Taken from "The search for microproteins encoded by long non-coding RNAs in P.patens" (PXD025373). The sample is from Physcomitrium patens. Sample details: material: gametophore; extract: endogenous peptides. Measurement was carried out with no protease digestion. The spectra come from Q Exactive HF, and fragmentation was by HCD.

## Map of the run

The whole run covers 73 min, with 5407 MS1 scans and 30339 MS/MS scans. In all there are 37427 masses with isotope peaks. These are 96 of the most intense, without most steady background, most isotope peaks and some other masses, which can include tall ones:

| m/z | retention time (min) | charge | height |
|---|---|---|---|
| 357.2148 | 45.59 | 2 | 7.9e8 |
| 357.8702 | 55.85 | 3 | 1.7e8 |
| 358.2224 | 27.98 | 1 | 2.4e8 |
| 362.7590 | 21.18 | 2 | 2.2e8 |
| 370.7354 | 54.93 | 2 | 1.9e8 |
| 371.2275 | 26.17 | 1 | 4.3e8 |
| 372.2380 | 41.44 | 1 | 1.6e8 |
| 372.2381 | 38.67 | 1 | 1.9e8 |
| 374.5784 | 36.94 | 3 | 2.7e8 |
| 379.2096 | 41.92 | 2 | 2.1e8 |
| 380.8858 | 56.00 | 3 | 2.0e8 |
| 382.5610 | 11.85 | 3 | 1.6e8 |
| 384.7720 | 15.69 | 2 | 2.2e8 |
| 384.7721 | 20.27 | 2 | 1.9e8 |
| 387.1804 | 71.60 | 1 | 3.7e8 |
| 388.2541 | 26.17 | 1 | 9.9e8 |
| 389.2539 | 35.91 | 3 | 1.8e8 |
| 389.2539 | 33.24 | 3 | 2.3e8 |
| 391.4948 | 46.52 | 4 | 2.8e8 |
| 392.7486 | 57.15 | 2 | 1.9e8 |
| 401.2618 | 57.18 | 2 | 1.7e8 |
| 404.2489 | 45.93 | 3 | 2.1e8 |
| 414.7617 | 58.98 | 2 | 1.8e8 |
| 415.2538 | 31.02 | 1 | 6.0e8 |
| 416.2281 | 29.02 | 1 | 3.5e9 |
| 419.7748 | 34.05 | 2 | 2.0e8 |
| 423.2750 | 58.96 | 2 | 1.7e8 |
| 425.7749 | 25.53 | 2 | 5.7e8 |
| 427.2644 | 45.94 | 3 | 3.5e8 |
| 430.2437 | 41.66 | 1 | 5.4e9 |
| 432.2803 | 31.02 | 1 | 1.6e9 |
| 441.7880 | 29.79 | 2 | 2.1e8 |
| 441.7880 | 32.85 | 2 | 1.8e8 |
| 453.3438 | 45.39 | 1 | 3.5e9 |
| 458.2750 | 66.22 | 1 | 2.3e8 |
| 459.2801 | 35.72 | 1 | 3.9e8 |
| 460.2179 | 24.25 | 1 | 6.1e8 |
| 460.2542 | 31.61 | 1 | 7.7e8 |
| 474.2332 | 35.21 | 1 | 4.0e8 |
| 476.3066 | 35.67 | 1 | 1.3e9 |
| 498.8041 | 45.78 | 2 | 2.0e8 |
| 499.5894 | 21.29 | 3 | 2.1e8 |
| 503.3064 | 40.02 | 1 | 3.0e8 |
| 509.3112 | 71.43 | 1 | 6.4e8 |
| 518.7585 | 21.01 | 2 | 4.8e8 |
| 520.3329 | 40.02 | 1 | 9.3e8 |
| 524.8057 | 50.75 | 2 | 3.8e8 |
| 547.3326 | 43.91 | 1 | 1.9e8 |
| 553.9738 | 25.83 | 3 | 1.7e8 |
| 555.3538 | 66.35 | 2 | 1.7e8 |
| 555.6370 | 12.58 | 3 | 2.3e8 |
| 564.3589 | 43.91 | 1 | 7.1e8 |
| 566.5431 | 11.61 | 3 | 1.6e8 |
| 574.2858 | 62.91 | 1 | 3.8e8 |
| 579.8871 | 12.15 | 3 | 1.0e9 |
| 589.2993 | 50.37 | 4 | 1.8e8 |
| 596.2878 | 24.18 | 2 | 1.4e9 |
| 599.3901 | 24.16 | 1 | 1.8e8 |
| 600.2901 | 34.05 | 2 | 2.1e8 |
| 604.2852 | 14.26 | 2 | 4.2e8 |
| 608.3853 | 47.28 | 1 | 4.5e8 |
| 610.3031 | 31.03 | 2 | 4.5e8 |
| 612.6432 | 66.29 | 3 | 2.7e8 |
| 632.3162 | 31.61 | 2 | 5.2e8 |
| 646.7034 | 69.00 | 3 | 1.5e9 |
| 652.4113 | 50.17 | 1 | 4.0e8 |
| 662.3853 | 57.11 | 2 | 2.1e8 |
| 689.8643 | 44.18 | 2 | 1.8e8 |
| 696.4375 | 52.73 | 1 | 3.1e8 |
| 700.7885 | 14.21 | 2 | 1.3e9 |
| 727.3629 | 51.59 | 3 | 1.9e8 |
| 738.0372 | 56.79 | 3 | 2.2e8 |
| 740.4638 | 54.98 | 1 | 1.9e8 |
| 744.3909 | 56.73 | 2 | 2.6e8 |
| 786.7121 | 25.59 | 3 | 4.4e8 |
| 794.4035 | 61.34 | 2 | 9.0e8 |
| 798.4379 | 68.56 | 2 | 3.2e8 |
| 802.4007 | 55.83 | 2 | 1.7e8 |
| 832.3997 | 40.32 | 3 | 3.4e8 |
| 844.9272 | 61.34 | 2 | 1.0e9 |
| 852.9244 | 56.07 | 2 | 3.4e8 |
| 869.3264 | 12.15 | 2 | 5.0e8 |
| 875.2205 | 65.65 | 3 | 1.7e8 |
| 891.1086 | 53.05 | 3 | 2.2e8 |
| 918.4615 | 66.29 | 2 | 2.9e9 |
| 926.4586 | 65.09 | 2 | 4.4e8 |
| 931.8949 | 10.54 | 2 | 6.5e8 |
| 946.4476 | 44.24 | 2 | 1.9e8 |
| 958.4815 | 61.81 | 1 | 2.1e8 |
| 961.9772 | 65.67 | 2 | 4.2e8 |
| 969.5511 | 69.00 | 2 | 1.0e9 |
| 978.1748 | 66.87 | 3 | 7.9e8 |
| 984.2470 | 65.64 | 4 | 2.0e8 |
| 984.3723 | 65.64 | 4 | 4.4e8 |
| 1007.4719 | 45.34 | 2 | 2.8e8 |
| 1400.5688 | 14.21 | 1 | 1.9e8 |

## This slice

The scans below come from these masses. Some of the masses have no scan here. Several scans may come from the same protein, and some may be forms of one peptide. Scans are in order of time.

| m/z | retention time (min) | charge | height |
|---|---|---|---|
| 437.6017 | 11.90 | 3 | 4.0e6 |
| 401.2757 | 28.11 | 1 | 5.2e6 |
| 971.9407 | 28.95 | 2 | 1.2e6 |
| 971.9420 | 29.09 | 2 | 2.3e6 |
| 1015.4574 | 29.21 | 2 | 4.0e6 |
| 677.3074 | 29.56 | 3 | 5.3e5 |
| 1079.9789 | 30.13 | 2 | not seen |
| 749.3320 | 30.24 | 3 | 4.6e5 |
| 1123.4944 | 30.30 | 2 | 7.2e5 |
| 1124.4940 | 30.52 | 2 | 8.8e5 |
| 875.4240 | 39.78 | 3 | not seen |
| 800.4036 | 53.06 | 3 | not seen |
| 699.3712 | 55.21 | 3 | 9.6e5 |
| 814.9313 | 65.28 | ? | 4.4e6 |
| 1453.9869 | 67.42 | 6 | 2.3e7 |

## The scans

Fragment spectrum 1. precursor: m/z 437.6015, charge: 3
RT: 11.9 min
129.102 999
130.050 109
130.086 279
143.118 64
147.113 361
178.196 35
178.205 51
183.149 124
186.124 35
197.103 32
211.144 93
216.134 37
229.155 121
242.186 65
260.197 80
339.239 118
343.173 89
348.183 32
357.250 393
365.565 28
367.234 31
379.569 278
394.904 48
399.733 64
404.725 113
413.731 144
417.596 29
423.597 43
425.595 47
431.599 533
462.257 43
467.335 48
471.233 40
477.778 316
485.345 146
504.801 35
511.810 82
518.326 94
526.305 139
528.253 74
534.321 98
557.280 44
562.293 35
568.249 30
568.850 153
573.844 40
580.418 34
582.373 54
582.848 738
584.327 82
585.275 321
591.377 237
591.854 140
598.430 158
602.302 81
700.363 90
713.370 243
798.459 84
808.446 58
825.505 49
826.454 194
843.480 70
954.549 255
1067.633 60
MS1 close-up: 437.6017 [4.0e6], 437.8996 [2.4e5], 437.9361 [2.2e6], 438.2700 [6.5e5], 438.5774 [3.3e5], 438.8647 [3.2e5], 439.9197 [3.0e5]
Call: [+42.0106]-SGRQGGKLKPLK
Confidence: 0.99
Lower-ranked matches: none in contention
Protein: Translation machinery associated TMA7 (PHYPA_027932, A0A2K1IIY2)
Peak assignments: 129.102 -> y(1)-H2O, 130.050 -> b(1), 130.086 -> y(1)-NH3, 147.113 -> y(1), 183.149 -> int. PL-CO, 186.124 -> int. GK, 211.144 -> int. PL, 242.186 -> y(2)-H2O, 260.197 -> y(2), 339.239 -> y(3)-H2O, 343.173 -> b(3), 348.183 -> b(7)-H2O++, 357.250 -> y(3), 404.725 -> b(8)-H2O++, 413.731 -> b(8)++, 431.599 -> precursor-H2O+++, 467.335 -> y(4)-H2O, 471.233 -> b(4), 477.778 -> b(9)++, 485.345 -> y(4), 526.305 -> b(10)++, 528.253 -> b(5), 557.280 -> a(6), 568.249 -> b(6)-NH3, 573.844 -> b(11)-H2O++, 582.848 -> b(11)++, 585.275 -> b(6), 591.377 -> y(11)++, 598.430 -> y(5), 713.370 -> b(7), 798.459 -> a(8), 808.446 -> b(8)-H2O, 826.454 -> b(8), 954.549 -> b(9)

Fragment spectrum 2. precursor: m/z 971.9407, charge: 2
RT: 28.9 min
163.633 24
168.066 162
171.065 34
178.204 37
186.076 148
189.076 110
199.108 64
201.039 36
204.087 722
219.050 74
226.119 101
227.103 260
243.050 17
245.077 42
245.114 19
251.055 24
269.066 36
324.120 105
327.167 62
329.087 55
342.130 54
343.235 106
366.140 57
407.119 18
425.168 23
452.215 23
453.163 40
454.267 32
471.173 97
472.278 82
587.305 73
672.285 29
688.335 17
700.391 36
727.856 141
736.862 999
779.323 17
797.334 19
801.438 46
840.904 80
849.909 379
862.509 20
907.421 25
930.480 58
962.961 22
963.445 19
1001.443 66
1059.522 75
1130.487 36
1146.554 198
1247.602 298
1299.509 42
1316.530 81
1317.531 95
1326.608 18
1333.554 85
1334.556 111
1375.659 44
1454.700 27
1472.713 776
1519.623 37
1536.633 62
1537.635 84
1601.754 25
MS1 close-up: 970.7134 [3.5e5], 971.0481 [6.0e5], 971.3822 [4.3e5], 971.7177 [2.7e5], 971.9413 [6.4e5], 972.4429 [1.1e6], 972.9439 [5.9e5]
Call: EDPEPQTSEETIDEPVK
Confidence: 0.99
Lower-ranked matches: none in contention
Protein: Translocon-associated protein subunit alpha (LOC112293184, A9TAL2)
Peak assignments: 199.108 -> int. PE-CO, 226.119 -> int. PQ, 227.103 -> int. PE, 245.077 -> b(2), 324.120 -> b(3)-H2O, 327.167 -> int. PQT, 342.130 -> b(3), 343.235 -> y(3), 452.215 -> int. PEPQ, 453.163 -> b(4)-H2O, 454.267 -> y(4)-H2O, 471.173 -> b(4), 472.278 -> y(4), 587.305 -> y(5), 672.285 -> int. PQTSEE, 688.335 -> y(12)++, 700.391 -> y(6), 727.856 -> y(13)-H2O++, 736.862 -> y(13)++, 779.323 -> b(7)-H2O, 797.334 -> b(7), 801.438 -> y(7), 840.904 -> y(15)-H2O++, 849.909 -> y(15)++, 907.421 -> y(16)++, 930.480 -> y(8), 1059.522 -> y(9), 1146.554 -> y(10), 1247.602 -> y(11), 1375.659 -> y(12), 1454.700 -> y(13)-H2O, 1472.713 -> y(13), 1601.754 -> y(14)

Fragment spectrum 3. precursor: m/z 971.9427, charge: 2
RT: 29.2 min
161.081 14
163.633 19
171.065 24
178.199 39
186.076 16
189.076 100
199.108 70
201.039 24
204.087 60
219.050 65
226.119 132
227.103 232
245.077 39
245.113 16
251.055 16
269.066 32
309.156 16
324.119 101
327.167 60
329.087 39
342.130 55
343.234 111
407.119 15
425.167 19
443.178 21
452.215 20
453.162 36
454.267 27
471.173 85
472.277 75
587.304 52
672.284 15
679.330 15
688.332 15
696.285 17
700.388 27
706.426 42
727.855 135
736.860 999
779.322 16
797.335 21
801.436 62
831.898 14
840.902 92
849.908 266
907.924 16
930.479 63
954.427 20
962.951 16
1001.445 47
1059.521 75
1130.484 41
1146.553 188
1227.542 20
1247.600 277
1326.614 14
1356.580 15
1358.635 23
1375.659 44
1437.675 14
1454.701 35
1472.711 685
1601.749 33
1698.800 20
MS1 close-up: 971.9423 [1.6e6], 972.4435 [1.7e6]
The same precursor as scan 2 and at about the same time. The peaks in common include that scan's y(10), y(11), y(12), y(12)++, y(13), y(13)++, y(14) and y(15)++.
Call: EDPEPQTSEETIDEPVK
Confidence: 0.99
Lower-ranked matches: none in contention
Protein: Translocon-associated protein subunit alpha (LOC112293184, A9TAL2)
Peak assignments: 199.108 -> int. PE-CO, 226.119 -> int. PQ, 227.103 -> int. PE, 245.077 -> b(2), 309.156 -> int. PQT-H2O, 324.119 -> b(3)-H2O, 327.167 -> int. PQT, 342.130 -> b(3), 343.234 -> y(3), 443.178 -> a(4), 452.215 -> int. PEPQ, 453.162 -> b(4)-H2O, 454.267 -> y(4)-H2O, 471.173 -> b(4), 472.277 -> y(4), 587.304 -> y(5), 672.284 -> int. PQTSEE, 679.330 -> y(12)-H2O++, 688.332 -> y(12)++, 696.285 -> b(6), 700.388 -> y(6), 727.855 -> y(13)-H2O++, 736.860 -> y(13)++, 779.322 -> b(7)-H2O, 797.335 -> b(7), 801.436 -> y(7), 840.902 -> y(15)-H2O++, 849.908 -> y(15)++, 930.479 -> y(8), 1059.521 -> y(9), 1146.553 -> y(10), 1247.600 -> y(11), 1356.580 -> b(12), 1358.635 -> y(12)-NH3, 1375.659 -> y(12), 1454.701 -> y(13)-H2O, 1472.711 -> y(13), 1601.749 -> y(14), 1698.800 -> y(15)

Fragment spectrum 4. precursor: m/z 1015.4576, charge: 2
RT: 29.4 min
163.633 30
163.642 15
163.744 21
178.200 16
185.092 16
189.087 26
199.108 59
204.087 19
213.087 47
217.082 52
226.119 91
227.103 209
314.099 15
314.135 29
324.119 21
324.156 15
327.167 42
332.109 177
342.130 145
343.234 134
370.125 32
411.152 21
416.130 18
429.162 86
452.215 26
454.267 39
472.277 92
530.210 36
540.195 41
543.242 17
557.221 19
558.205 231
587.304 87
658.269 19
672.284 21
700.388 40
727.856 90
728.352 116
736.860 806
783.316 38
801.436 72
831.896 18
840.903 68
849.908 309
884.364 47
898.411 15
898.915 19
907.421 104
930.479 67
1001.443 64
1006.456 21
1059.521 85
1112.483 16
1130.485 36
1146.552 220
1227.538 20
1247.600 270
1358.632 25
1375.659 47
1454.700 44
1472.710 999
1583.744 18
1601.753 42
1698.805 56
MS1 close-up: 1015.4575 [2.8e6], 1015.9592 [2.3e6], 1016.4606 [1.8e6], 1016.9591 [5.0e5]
Against scan 3, this peptide measures about 87.03 Da heavier. The peaks in common include that scan's y(10), y(11), y(12), y(13), y(13)++, y(14), y(15) and y(15)++. Shifted by that mass: that scan's b(2) to 332.109 (b(3) here), b(3) to 429.162 (b(4) here), b(4) to 558.205 (b(5) here), b(6) to 783.316 (b(7) here), b(7) to 884.364 (b(8) here).
Call: SEDPEPQTSEETIDEPVK
Confidence: 0.99
Lower-ranked matches: none in contention
Protein: Translocon-associated protein subunit alpha (LOC112293184, A9TAL2)
Peak assignments: 185.092 -> int. DP-CO, 189.087 -> a(2), 199.108 -> int. PE-CO, 213.087 -> int. DP, 217.082 -> b(2), 226.119 -> int. PQ, 227.103 -> int. PE, 314.099 -> b(3)-H2O, 324.119 -> int. EDP-H2O, 324.156 -> int. PEP, 327.167 -> int. PQT, 332.109 -> b(3), 342.130 -> int. EDP, 343.234 -> y(3), 411.152 -> b(4)-H2O, 429.162 -> b(4), 452.215 -> int. PEPQ, 454.267 -> y(4)-H2O, 472.277 -> y(4), 530.210 -> a(5), 540.195 -> b(5)-H2O, 543.242 -> int. PQTSE, 558.205 -> b(5), 587.304 -> y(5), 672.284 -> int. PQTSEE, 700.388 -> y(6), 727.856 -> y(13)-H2O++, 728.352 -> y(13)-NH3++, 736.860 -> y(13)++, 783.316 -> b(7), 801.436 -> y(7), 840.903 -> y(15)-H2O++, 849.908 -> y(15)++, 884.364 -> b(8), 898.411 -> y(16)-H2O++, 898.915 -> y(16)-NH3++, 907.421 -> y(16)++, 930.479 -> y(8), 1006.456 -> precursor-H2O++, 1059.521 -> y(9), 1146.552 -> y(10), 1247.600 -> y(11), 1358.632 -> y(12)-NH3, 1375.659 -> y(12), 1454.700 -> y(13)-H2O, 1472.710 -> y(13), 1583.744 -> y(14)-H2O, 1601.753 -> y(14), 1698.805 -> y(15)

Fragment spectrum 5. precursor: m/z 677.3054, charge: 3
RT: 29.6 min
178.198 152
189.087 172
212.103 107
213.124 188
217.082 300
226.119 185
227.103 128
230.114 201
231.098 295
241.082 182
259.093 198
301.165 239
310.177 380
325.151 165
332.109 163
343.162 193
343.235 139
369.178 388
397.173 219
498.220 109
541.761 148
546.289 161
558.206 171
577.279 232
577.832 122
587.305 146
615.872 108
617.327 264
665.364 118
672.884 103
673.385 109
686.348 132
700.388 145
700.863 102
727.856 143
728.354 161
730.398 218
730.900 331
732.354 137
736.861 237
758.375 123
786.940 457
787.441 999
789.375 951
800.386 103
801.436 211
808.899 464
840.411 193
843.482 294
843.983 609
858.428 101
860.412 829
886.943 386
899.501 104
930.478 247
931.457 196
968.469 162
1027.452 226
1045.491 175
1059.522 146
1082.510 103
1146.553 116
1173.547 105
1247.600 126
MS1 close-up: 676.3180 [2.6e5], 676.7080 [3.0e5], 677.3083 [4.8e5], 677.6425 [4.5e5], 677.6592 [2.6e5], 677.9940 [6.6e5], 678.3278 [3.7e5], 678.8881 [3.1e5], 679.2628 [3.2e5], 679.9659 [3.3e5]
Same neutral mass as scan 4, in a different charge state and at about the same time. Shared peaks include that scan's y(5), y(6), y(7), y(8), y(9), y(10), y(11) and y(13)++.
Call: SEDPEPQTSEETIDEPVK
Confidence: 0.99
Lower-ranked matches: none in contention
Protein: Translocon-associated protein subunit alpha (LOC112293184, A9TAL2)
Peak assignments: 189.087 -> a(2), 217.082 -> b(2), 332.109 -> b(3), 343.235 -> y(3), 558.206 -> b(5), 587.305 -> y(5), 700.388 -> y(6), 727.856 -> y(13)-H2O++, 728.354 -> y(13)-NH3++, 736.861 -> y(13)++, 801.436 -> y(7), 930.478 -> y(8), 1059.522 -> y(9), 1146.553 -> y(10), 1247.600 -> y(11)

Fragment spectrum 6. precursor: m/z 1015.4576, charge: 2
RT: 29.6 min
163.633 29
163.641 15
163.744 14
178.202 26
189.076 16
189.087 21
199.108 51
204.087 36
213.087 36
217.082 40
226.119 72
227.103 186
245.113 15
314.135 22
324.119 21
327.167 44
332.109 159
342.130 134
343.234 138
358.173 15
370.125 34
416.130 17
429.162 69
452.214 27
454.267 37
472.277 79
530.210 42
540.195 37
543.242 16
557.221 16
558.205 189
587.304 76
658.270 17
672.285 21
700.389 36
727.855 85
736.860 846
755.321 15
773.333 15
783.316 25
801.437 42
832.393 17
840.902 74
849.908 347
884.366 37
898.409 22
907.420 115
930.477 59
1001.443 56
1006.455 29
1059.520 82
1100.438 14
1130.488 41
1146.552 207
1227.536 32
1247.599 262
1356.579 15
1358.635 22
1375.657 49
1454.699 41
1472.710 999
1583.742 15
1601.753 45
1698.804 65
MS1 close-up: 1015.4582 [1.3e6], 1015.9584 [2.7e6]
Same precursor as scan 4 and at about the same time. Recurring here: that scan's y(11), y(12), y(13), y(13)++, y(14), y(15), y(15)++ and y(16)++.
Call: SEDPEPQTSEETIDEPVK
Confidence: 0.99
Lower-ranked matches: none in contention
Protein: Translocon-associated protein subunit alpha (LOC112293184, A9TAL2)
Peak assignments: 189.087 -> a(2), 199.108 -> int. PE-CO, 213.087 -> int. DP, 217.082 -> b(2), 226.119 -> int. PQ, 227.103 -> int. PE, 324.119 -> int. EDP-H2O, 327.167 -> int. PQT, 332.109 -> b(3), 342.130 -> int. EDP, 343.234 -> y(3), 429.162 -> b(4), 452.214 -> int. PEPQ, 454.267 -> y(4)-H2O, 472.277 -> y(4), 530.210 -> a(5), 540.195 -> b(5)-H2O, 543.242 -> int. PQTSE, 558.205 -> b(5), 587.304 -> y(5), 672.285 -> int. PQTSEE, 700.389 -> y(6), 727.855 -> y(13)-H2O++, 736.860 -> y(13)++, 755.321 -> a(7), 783.316 -> b(7), 801.437 -> y(7), 840.902 -> y(15)-H2O++, 849.908 -> y(15)++, 884.366 -> b(8), 898.409 -> y(16)-H2O++, 907.420 -> y(16)++, 930.477 -> y(8), 1006.455 -> precursor-H2O++, 1059.520 -> y(9), 1100.438 -> b(10), 1146.552 -> y(10), 1247.599 -> y(11), 1358.635 -> y(12)-NH3, 1375.657 -> y(12), 1454.699 -> y(13)-H2O, 1472.710 -> y(13), 1583.742 -> y(14)-H2O, 1601.753 -> y(14), 1698.804 -> y(15)

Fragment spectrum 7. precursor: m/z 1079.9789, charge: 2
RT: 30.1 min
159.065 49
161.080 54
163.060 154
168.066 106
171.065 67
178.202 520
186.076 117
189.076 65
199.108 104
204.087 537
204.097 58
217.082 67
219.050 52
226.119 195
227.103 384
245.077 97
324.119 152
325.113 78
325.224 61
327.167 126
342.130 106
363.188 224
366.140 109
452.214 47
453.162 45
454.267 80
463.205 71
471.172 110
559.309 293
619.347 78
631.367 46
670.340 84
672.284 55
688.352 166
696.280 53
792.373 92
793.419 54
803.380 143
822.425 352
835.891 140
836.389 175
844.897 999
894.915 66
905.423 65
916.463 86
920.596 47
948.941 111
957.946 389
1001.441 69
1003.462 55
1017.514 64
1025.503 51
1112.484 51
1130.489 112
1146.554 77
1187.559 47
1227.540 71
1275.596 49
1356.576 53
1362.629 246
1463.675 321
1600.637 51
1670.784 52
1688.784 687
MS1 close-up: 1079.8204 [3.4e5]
Relative to scan 3, the neutral mass is about 216.07 Da heavier. Recurring here: scan 3's b(2), b(3), b(4), b(6) and b(12). Moved by the same mass: scan 3's y(3) to 559.309 (y(5) here), y(4) to 688.352 (y(6) here), y(5) to 803.380 (y(7) here), y(6) to 916.463 (y(8) here), y(7) to 1017.514 (y(9) here).
Call: EDPEPQTSEETIDEPVKES
Confidence: 0.99
Lower-ranked matches: none in contention
Protein: Translocon-associated protein subunit alpha (LOC112293184, A9TAL2)
Peak assignments: 199.108 -> int. PE-CO, 217.082 -> a(2), 226.119 -> int. PQ, 227.103 -> int. PE, 245.077 -> b(2), 324.119 -> b(3)-H2O, 325.224 -> int. PVK, 327.167 -> int. PQT, 342.130 -> b(3), 363.188 -> y(3), 452.214 -> int. PEPQ, 453.162 -> b(4)-H2O, 454.267 -> int. EPVK, 471.172 -> b(4), 559.309 -> y(5), 670.340 -> y(6)-H2O, 672.284 -> int. PQTSEE, 688.352 -> y(6), 696.280 -> b(6), 803.380 -> y(7), 835.891 -> y(15)-H2O++, 836.389 -> y(15)-NH3++, 844.897 -> y(15)++, 916.463 -> y(8), 948.941 -> y(17)-H2O++, 957.946 -> y(17)++, 1017.514 -> y(9), 1146.554 -> y(10), 1275.596 -> y(11), 1356.576 -> b(12), 1362.629 -> y(12), 1463.675 -> y(13), 1600.637 -> b(14), 1670.784 -> y(15)-H2O, 1688.784 -> y(15)

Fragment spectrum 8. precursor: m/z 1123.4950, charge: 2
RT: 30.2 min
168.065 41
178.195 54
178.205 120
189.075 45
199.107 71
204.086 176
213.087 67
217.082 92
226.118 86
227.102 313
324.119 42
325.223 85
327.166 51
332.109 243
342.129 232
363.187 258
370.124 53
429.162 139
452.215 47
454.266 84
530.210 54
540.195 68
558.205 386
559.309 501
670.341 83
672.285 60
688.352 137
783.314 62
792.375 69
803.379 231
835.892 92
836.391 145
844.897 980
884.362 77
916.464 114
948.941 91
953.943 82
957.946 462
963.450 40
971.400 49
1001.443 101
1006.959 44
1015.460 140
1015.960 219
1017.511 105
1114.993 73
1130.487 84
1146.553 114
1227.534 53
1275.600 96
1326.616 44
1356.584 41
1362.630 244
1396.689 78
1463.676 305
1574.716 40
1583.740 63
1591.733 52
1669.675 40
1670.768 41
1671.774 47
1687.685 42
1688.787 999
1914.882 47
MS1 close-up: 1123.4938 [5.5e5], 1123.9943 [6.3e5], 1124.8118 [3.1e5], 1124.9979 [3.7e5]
Relative to scan 7, this peptide measures about 87.03 Da heavier. Shared peaks include that scan's y(9), y(10), y(11), y(12), y(13), y(15), y(15)++ and y(17)++. Moved by the same mass: scan 7's b(2) to 332.109 (b(3) here), b(3) to 429.162 (b(4) here), b(4) to 558.205 (b(5) here), b(6) to 783.314 (b(7) here), b(14) to 1687.685 (b(15) here).
Call: SEDPEPQTSEETIDEPVKES
Confidence: 0.99
Lower-ranked matches: none in contention
Protein: Translocon-associated protein subunit alpha (LOC112293184, A9TAL2)
Peak assignments: 199.107 -> int. PE-CO, 213.087 -> int. DP, 217.082 -> b(2), 226.118 -> int. PQ, 227.102 -> int. PE, 324.119 -> int. EDP-H2O, 325.223 -> int. PVK, 327.166 -> int. PQT, 332.109 -> b(3), 342.129 -> int. EDP, 363.187 -> y(3), 429.162 -> b(4), 452.215 -> int. PEPQ, 454.266 -> int. EPVK, 530.210 -> a(5), 540.195 -> b(5)-H2O, 558.205 -> b(5), 559.309 -> y(5), 670.341 -> y(6)-H2O, 672.285 -> int. PQTSEE, 688.352 -> y(6), 783.314 -> b(7), 803.379 -> y(7), 835.892 -> y(15)-H2O++, 836.391 -> y(15)-NH3++, 844.897 -> y(15)++, 884.362 -> b(8), 916.464 -> y(8), 948.941 -> y(17)-H2O++, 957.946 -> y(17)++, 971.400 -> b(9), 1015.460 -> y(18)++, 1015.960 -> y(18)++ isotope, 1017.511 -> y(9), 1114.993 -> precursor-NH3++, 1146.553 -> y(10), 1275.600 -> y(11), 1362.630 -> y(12), 1463.676 -> y(13), 1574.716 -> y(14)-NH3, 1591.733 -> y(14), 1669.675 -> b(15)-H2O, 1670.768 -> y(15)-H2O, 1671.774 -> y(15)-NH3, 1687.685 -> b(15), 1688.787 -> y(15), 1914.882 -> y(17)

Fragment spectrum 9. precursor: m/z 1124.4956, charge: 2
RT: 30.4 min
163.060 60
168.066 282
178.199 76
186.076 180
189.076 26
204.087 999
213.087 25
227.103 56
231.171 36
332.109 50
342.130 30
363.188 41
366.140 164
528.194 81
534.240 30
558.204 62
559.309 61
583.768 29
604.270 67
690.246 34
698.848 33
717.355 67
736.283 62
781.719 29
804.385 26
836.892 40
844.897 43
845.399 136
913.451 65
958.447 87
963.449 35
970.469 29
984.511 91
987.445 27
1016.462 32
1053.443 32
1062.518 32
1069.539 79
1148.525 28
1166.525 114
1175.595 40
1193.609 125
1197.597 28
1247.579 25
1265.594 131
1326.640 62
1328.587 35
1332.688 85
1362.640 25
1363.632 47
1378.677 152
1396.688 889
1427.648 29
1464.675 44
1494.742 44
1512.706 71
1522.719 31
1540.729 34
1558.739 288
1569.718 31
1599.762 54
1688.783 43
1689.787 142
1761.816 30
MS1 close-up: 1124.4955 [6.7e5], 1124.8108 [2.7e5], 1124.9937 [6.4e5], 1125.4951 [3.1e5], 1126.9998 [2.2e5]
Call: RQDVSGGGGVGVGAEGEGPSDMET
Confidence: 0.90
Lower-ranked matches: none in contention
Protein: Proteasome subunit alpha type (LOC112277382, A9SWP3)
Peak assignments: 736.283 -> y(7), 913.451 -> b(10), 970.469 -> b(11), 1069.539 -> b(12), 1197.597 -> b(14), 1326.640 -> b(15), 1512.706 -> b(17), 1569.718 -> b(18)
Another precursor seems to contribute: SEDPEPQTSEETIDEPVKES, charge 2, m/z 1123.49; its peaks: 332.109 -> b(3), 363.188 -> y(3), 558.204 -> b(5), 559.309 -> y(5), 1688.783 -> y(15)

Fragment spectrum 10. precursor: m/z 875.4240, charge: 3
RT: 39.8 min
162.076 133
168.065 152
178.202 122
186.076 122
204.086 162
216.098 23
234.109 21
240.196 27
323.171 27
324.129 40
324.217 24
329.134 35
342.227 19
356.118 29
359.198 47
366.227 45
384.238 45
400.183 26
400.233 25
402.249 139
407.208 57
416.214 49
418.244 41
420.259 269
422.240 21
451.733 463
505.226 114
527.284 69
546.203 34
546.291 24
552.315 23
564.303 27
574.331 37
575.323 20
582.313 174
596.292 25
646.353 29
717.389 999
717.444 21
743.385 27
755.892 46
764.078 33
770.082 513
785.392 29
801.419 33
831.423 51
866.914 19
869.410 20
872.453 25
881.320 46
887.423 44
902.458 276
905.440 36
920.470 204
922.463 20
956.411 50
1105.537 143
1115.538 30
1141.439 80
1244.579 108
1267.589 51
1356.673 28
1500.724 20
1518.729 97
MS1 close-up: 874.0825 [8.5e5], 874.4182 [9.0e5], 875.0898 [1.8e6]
Call: unidentified

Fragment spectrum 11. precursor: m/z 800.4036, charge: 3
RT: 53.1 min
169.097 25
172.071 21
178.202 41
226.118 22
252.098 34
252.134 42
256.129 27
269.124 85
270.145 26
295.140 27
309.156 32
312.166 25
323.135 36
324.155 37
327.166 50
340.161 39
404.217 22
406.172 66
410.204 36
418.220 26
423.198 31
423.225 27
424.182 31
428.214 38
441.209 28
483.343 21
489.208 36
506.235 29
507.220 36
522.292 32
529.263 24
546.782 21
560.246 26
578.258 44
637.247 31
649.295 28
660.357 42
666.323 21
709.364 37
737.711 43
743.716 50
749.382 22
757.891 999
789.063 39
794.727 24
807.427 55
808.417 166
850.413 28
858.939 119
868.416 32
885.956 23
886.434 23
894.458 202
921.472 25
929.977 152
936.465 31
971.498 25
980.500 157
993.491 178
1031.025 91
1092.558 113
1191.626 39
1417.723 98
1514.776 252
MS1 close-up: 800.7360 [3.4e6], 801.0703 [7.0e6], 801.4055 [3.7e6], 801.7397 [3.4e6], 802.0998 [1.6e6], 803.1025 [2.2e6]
Call: unidentified

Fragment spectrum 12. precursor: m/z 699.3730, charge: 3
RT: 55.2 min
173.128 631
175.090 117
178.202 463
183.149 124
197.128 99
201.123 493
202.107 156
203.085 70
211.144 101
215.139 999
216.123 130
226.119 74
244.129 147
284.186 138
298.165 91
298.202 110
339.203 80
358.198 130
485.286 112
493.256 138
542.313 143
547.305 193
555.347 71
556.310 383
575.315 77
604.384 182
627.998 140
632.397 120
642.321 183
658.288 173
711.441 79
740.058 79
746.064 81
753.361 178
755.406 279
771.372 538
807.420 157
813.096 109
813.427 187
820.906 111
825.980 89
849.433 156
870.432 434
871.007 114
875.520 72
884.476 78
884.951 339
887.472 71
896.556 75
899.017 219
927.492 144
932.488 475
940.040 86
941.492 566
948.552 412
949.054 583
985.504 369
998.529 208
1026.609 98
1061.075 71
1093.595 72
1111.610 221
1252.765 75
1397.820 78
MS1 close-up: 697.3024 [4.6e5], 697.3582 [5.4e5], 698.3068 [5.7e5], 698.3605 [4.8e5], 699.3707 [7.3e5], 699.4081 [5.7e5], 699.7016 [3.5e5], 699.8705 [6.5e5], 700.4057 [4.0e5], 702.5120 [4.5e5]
Call: ERDAAVLDKIPDEGMKIPV
Confidence: 0.90
Lower-ranked matches: none in contention
Protein: Uncharacterized protein (LOC112292110, A9SNX1)
Peak assignments: 197.128 -> y(2)-H2O, 215.139 -> y(2), 493.256 -> y(9)++, 547.305 -> b(10)-H2O++, 556.310 -> b(10)++, 642.321 -> b(6), 658.288 -> int. PDEGMK, 755.406 -> b(7), 820.906 -> b(15)++, 870.432 -> b(8), 884.951 -> b(16)++, 932.488 -> b(17)-H2O++, 941.492 -> b(17)++, 985.504 -> y(9), 998.529 -> b(9), 1093.595 -> b(10)-H2O, 1111.610 -> b(10)

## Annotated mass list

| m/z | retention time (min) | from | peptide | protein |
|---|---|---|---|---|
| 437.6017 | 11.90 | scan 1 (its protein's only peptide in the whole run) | [+42.0106]-SGRQGGKLKPLK | Translation machinery associated TMA7 (A0A2K1IIY2) (rests on one peptide) |
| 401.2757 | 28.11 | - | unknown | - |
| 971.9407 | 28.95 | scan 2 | EDPEPQTSEETIDEPVK | Translocon-associated protein subunit alpha (A9TAL2) |
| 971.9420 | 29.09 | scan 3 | EDPEPQTSEETIDEPVK | Translocon-associated protein subunit alpha (A9TAL2) |
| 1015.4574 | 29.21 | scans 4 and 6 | SEDPEPQTSEETIDEPVK | Translocon-associated protein subunit alpha (A9TAL2) |
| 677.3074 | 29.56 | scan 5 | SEDPEPQTSEETIDEPVK | Translocon-associated protein subunit alpha (A9TAL2) |
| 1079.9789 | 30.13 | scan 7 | EDPEPQTSEETIDEPVKES | Translocon-associated protein subunit alpha (A9TAL2) |
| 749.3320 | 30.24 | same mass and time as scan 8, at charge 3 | SEDPEPQTSEETIDEPVKES | Translocon-associated protein subunit alpha (A9TAL2) |
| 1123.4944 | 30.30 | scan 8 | SEDPEPQTSEETIDEPVKES | Translocon-associated protein subunit alpha (A9TAL2) |
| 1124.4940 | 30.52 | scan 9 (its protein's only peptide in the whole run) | RQDVSGGGGVGVGAEGEGPSDMET | Proteasome subunit alpha type (A9SWP3) (rests on one peptide) |
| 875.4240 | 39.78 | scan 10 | unknown | - |
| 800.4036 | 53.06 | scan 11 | unknown | - |
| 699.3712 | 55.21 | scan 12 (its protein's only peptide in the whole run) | ERDAAVLDKIPDEGMKIPV | Uncharacterized protein (A9SNX1) (rests on one peptide) |
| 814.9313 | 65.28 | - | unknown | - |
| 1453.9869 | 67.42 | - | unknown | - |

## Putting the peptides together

- Scans 2, 3, 4, 5, 6, 7 and 8: 4 peptides of Translocon-associated protein subunit alpha (LOC112293184, A9TAL2). These scans cover residues 33-52 of its 278 residues.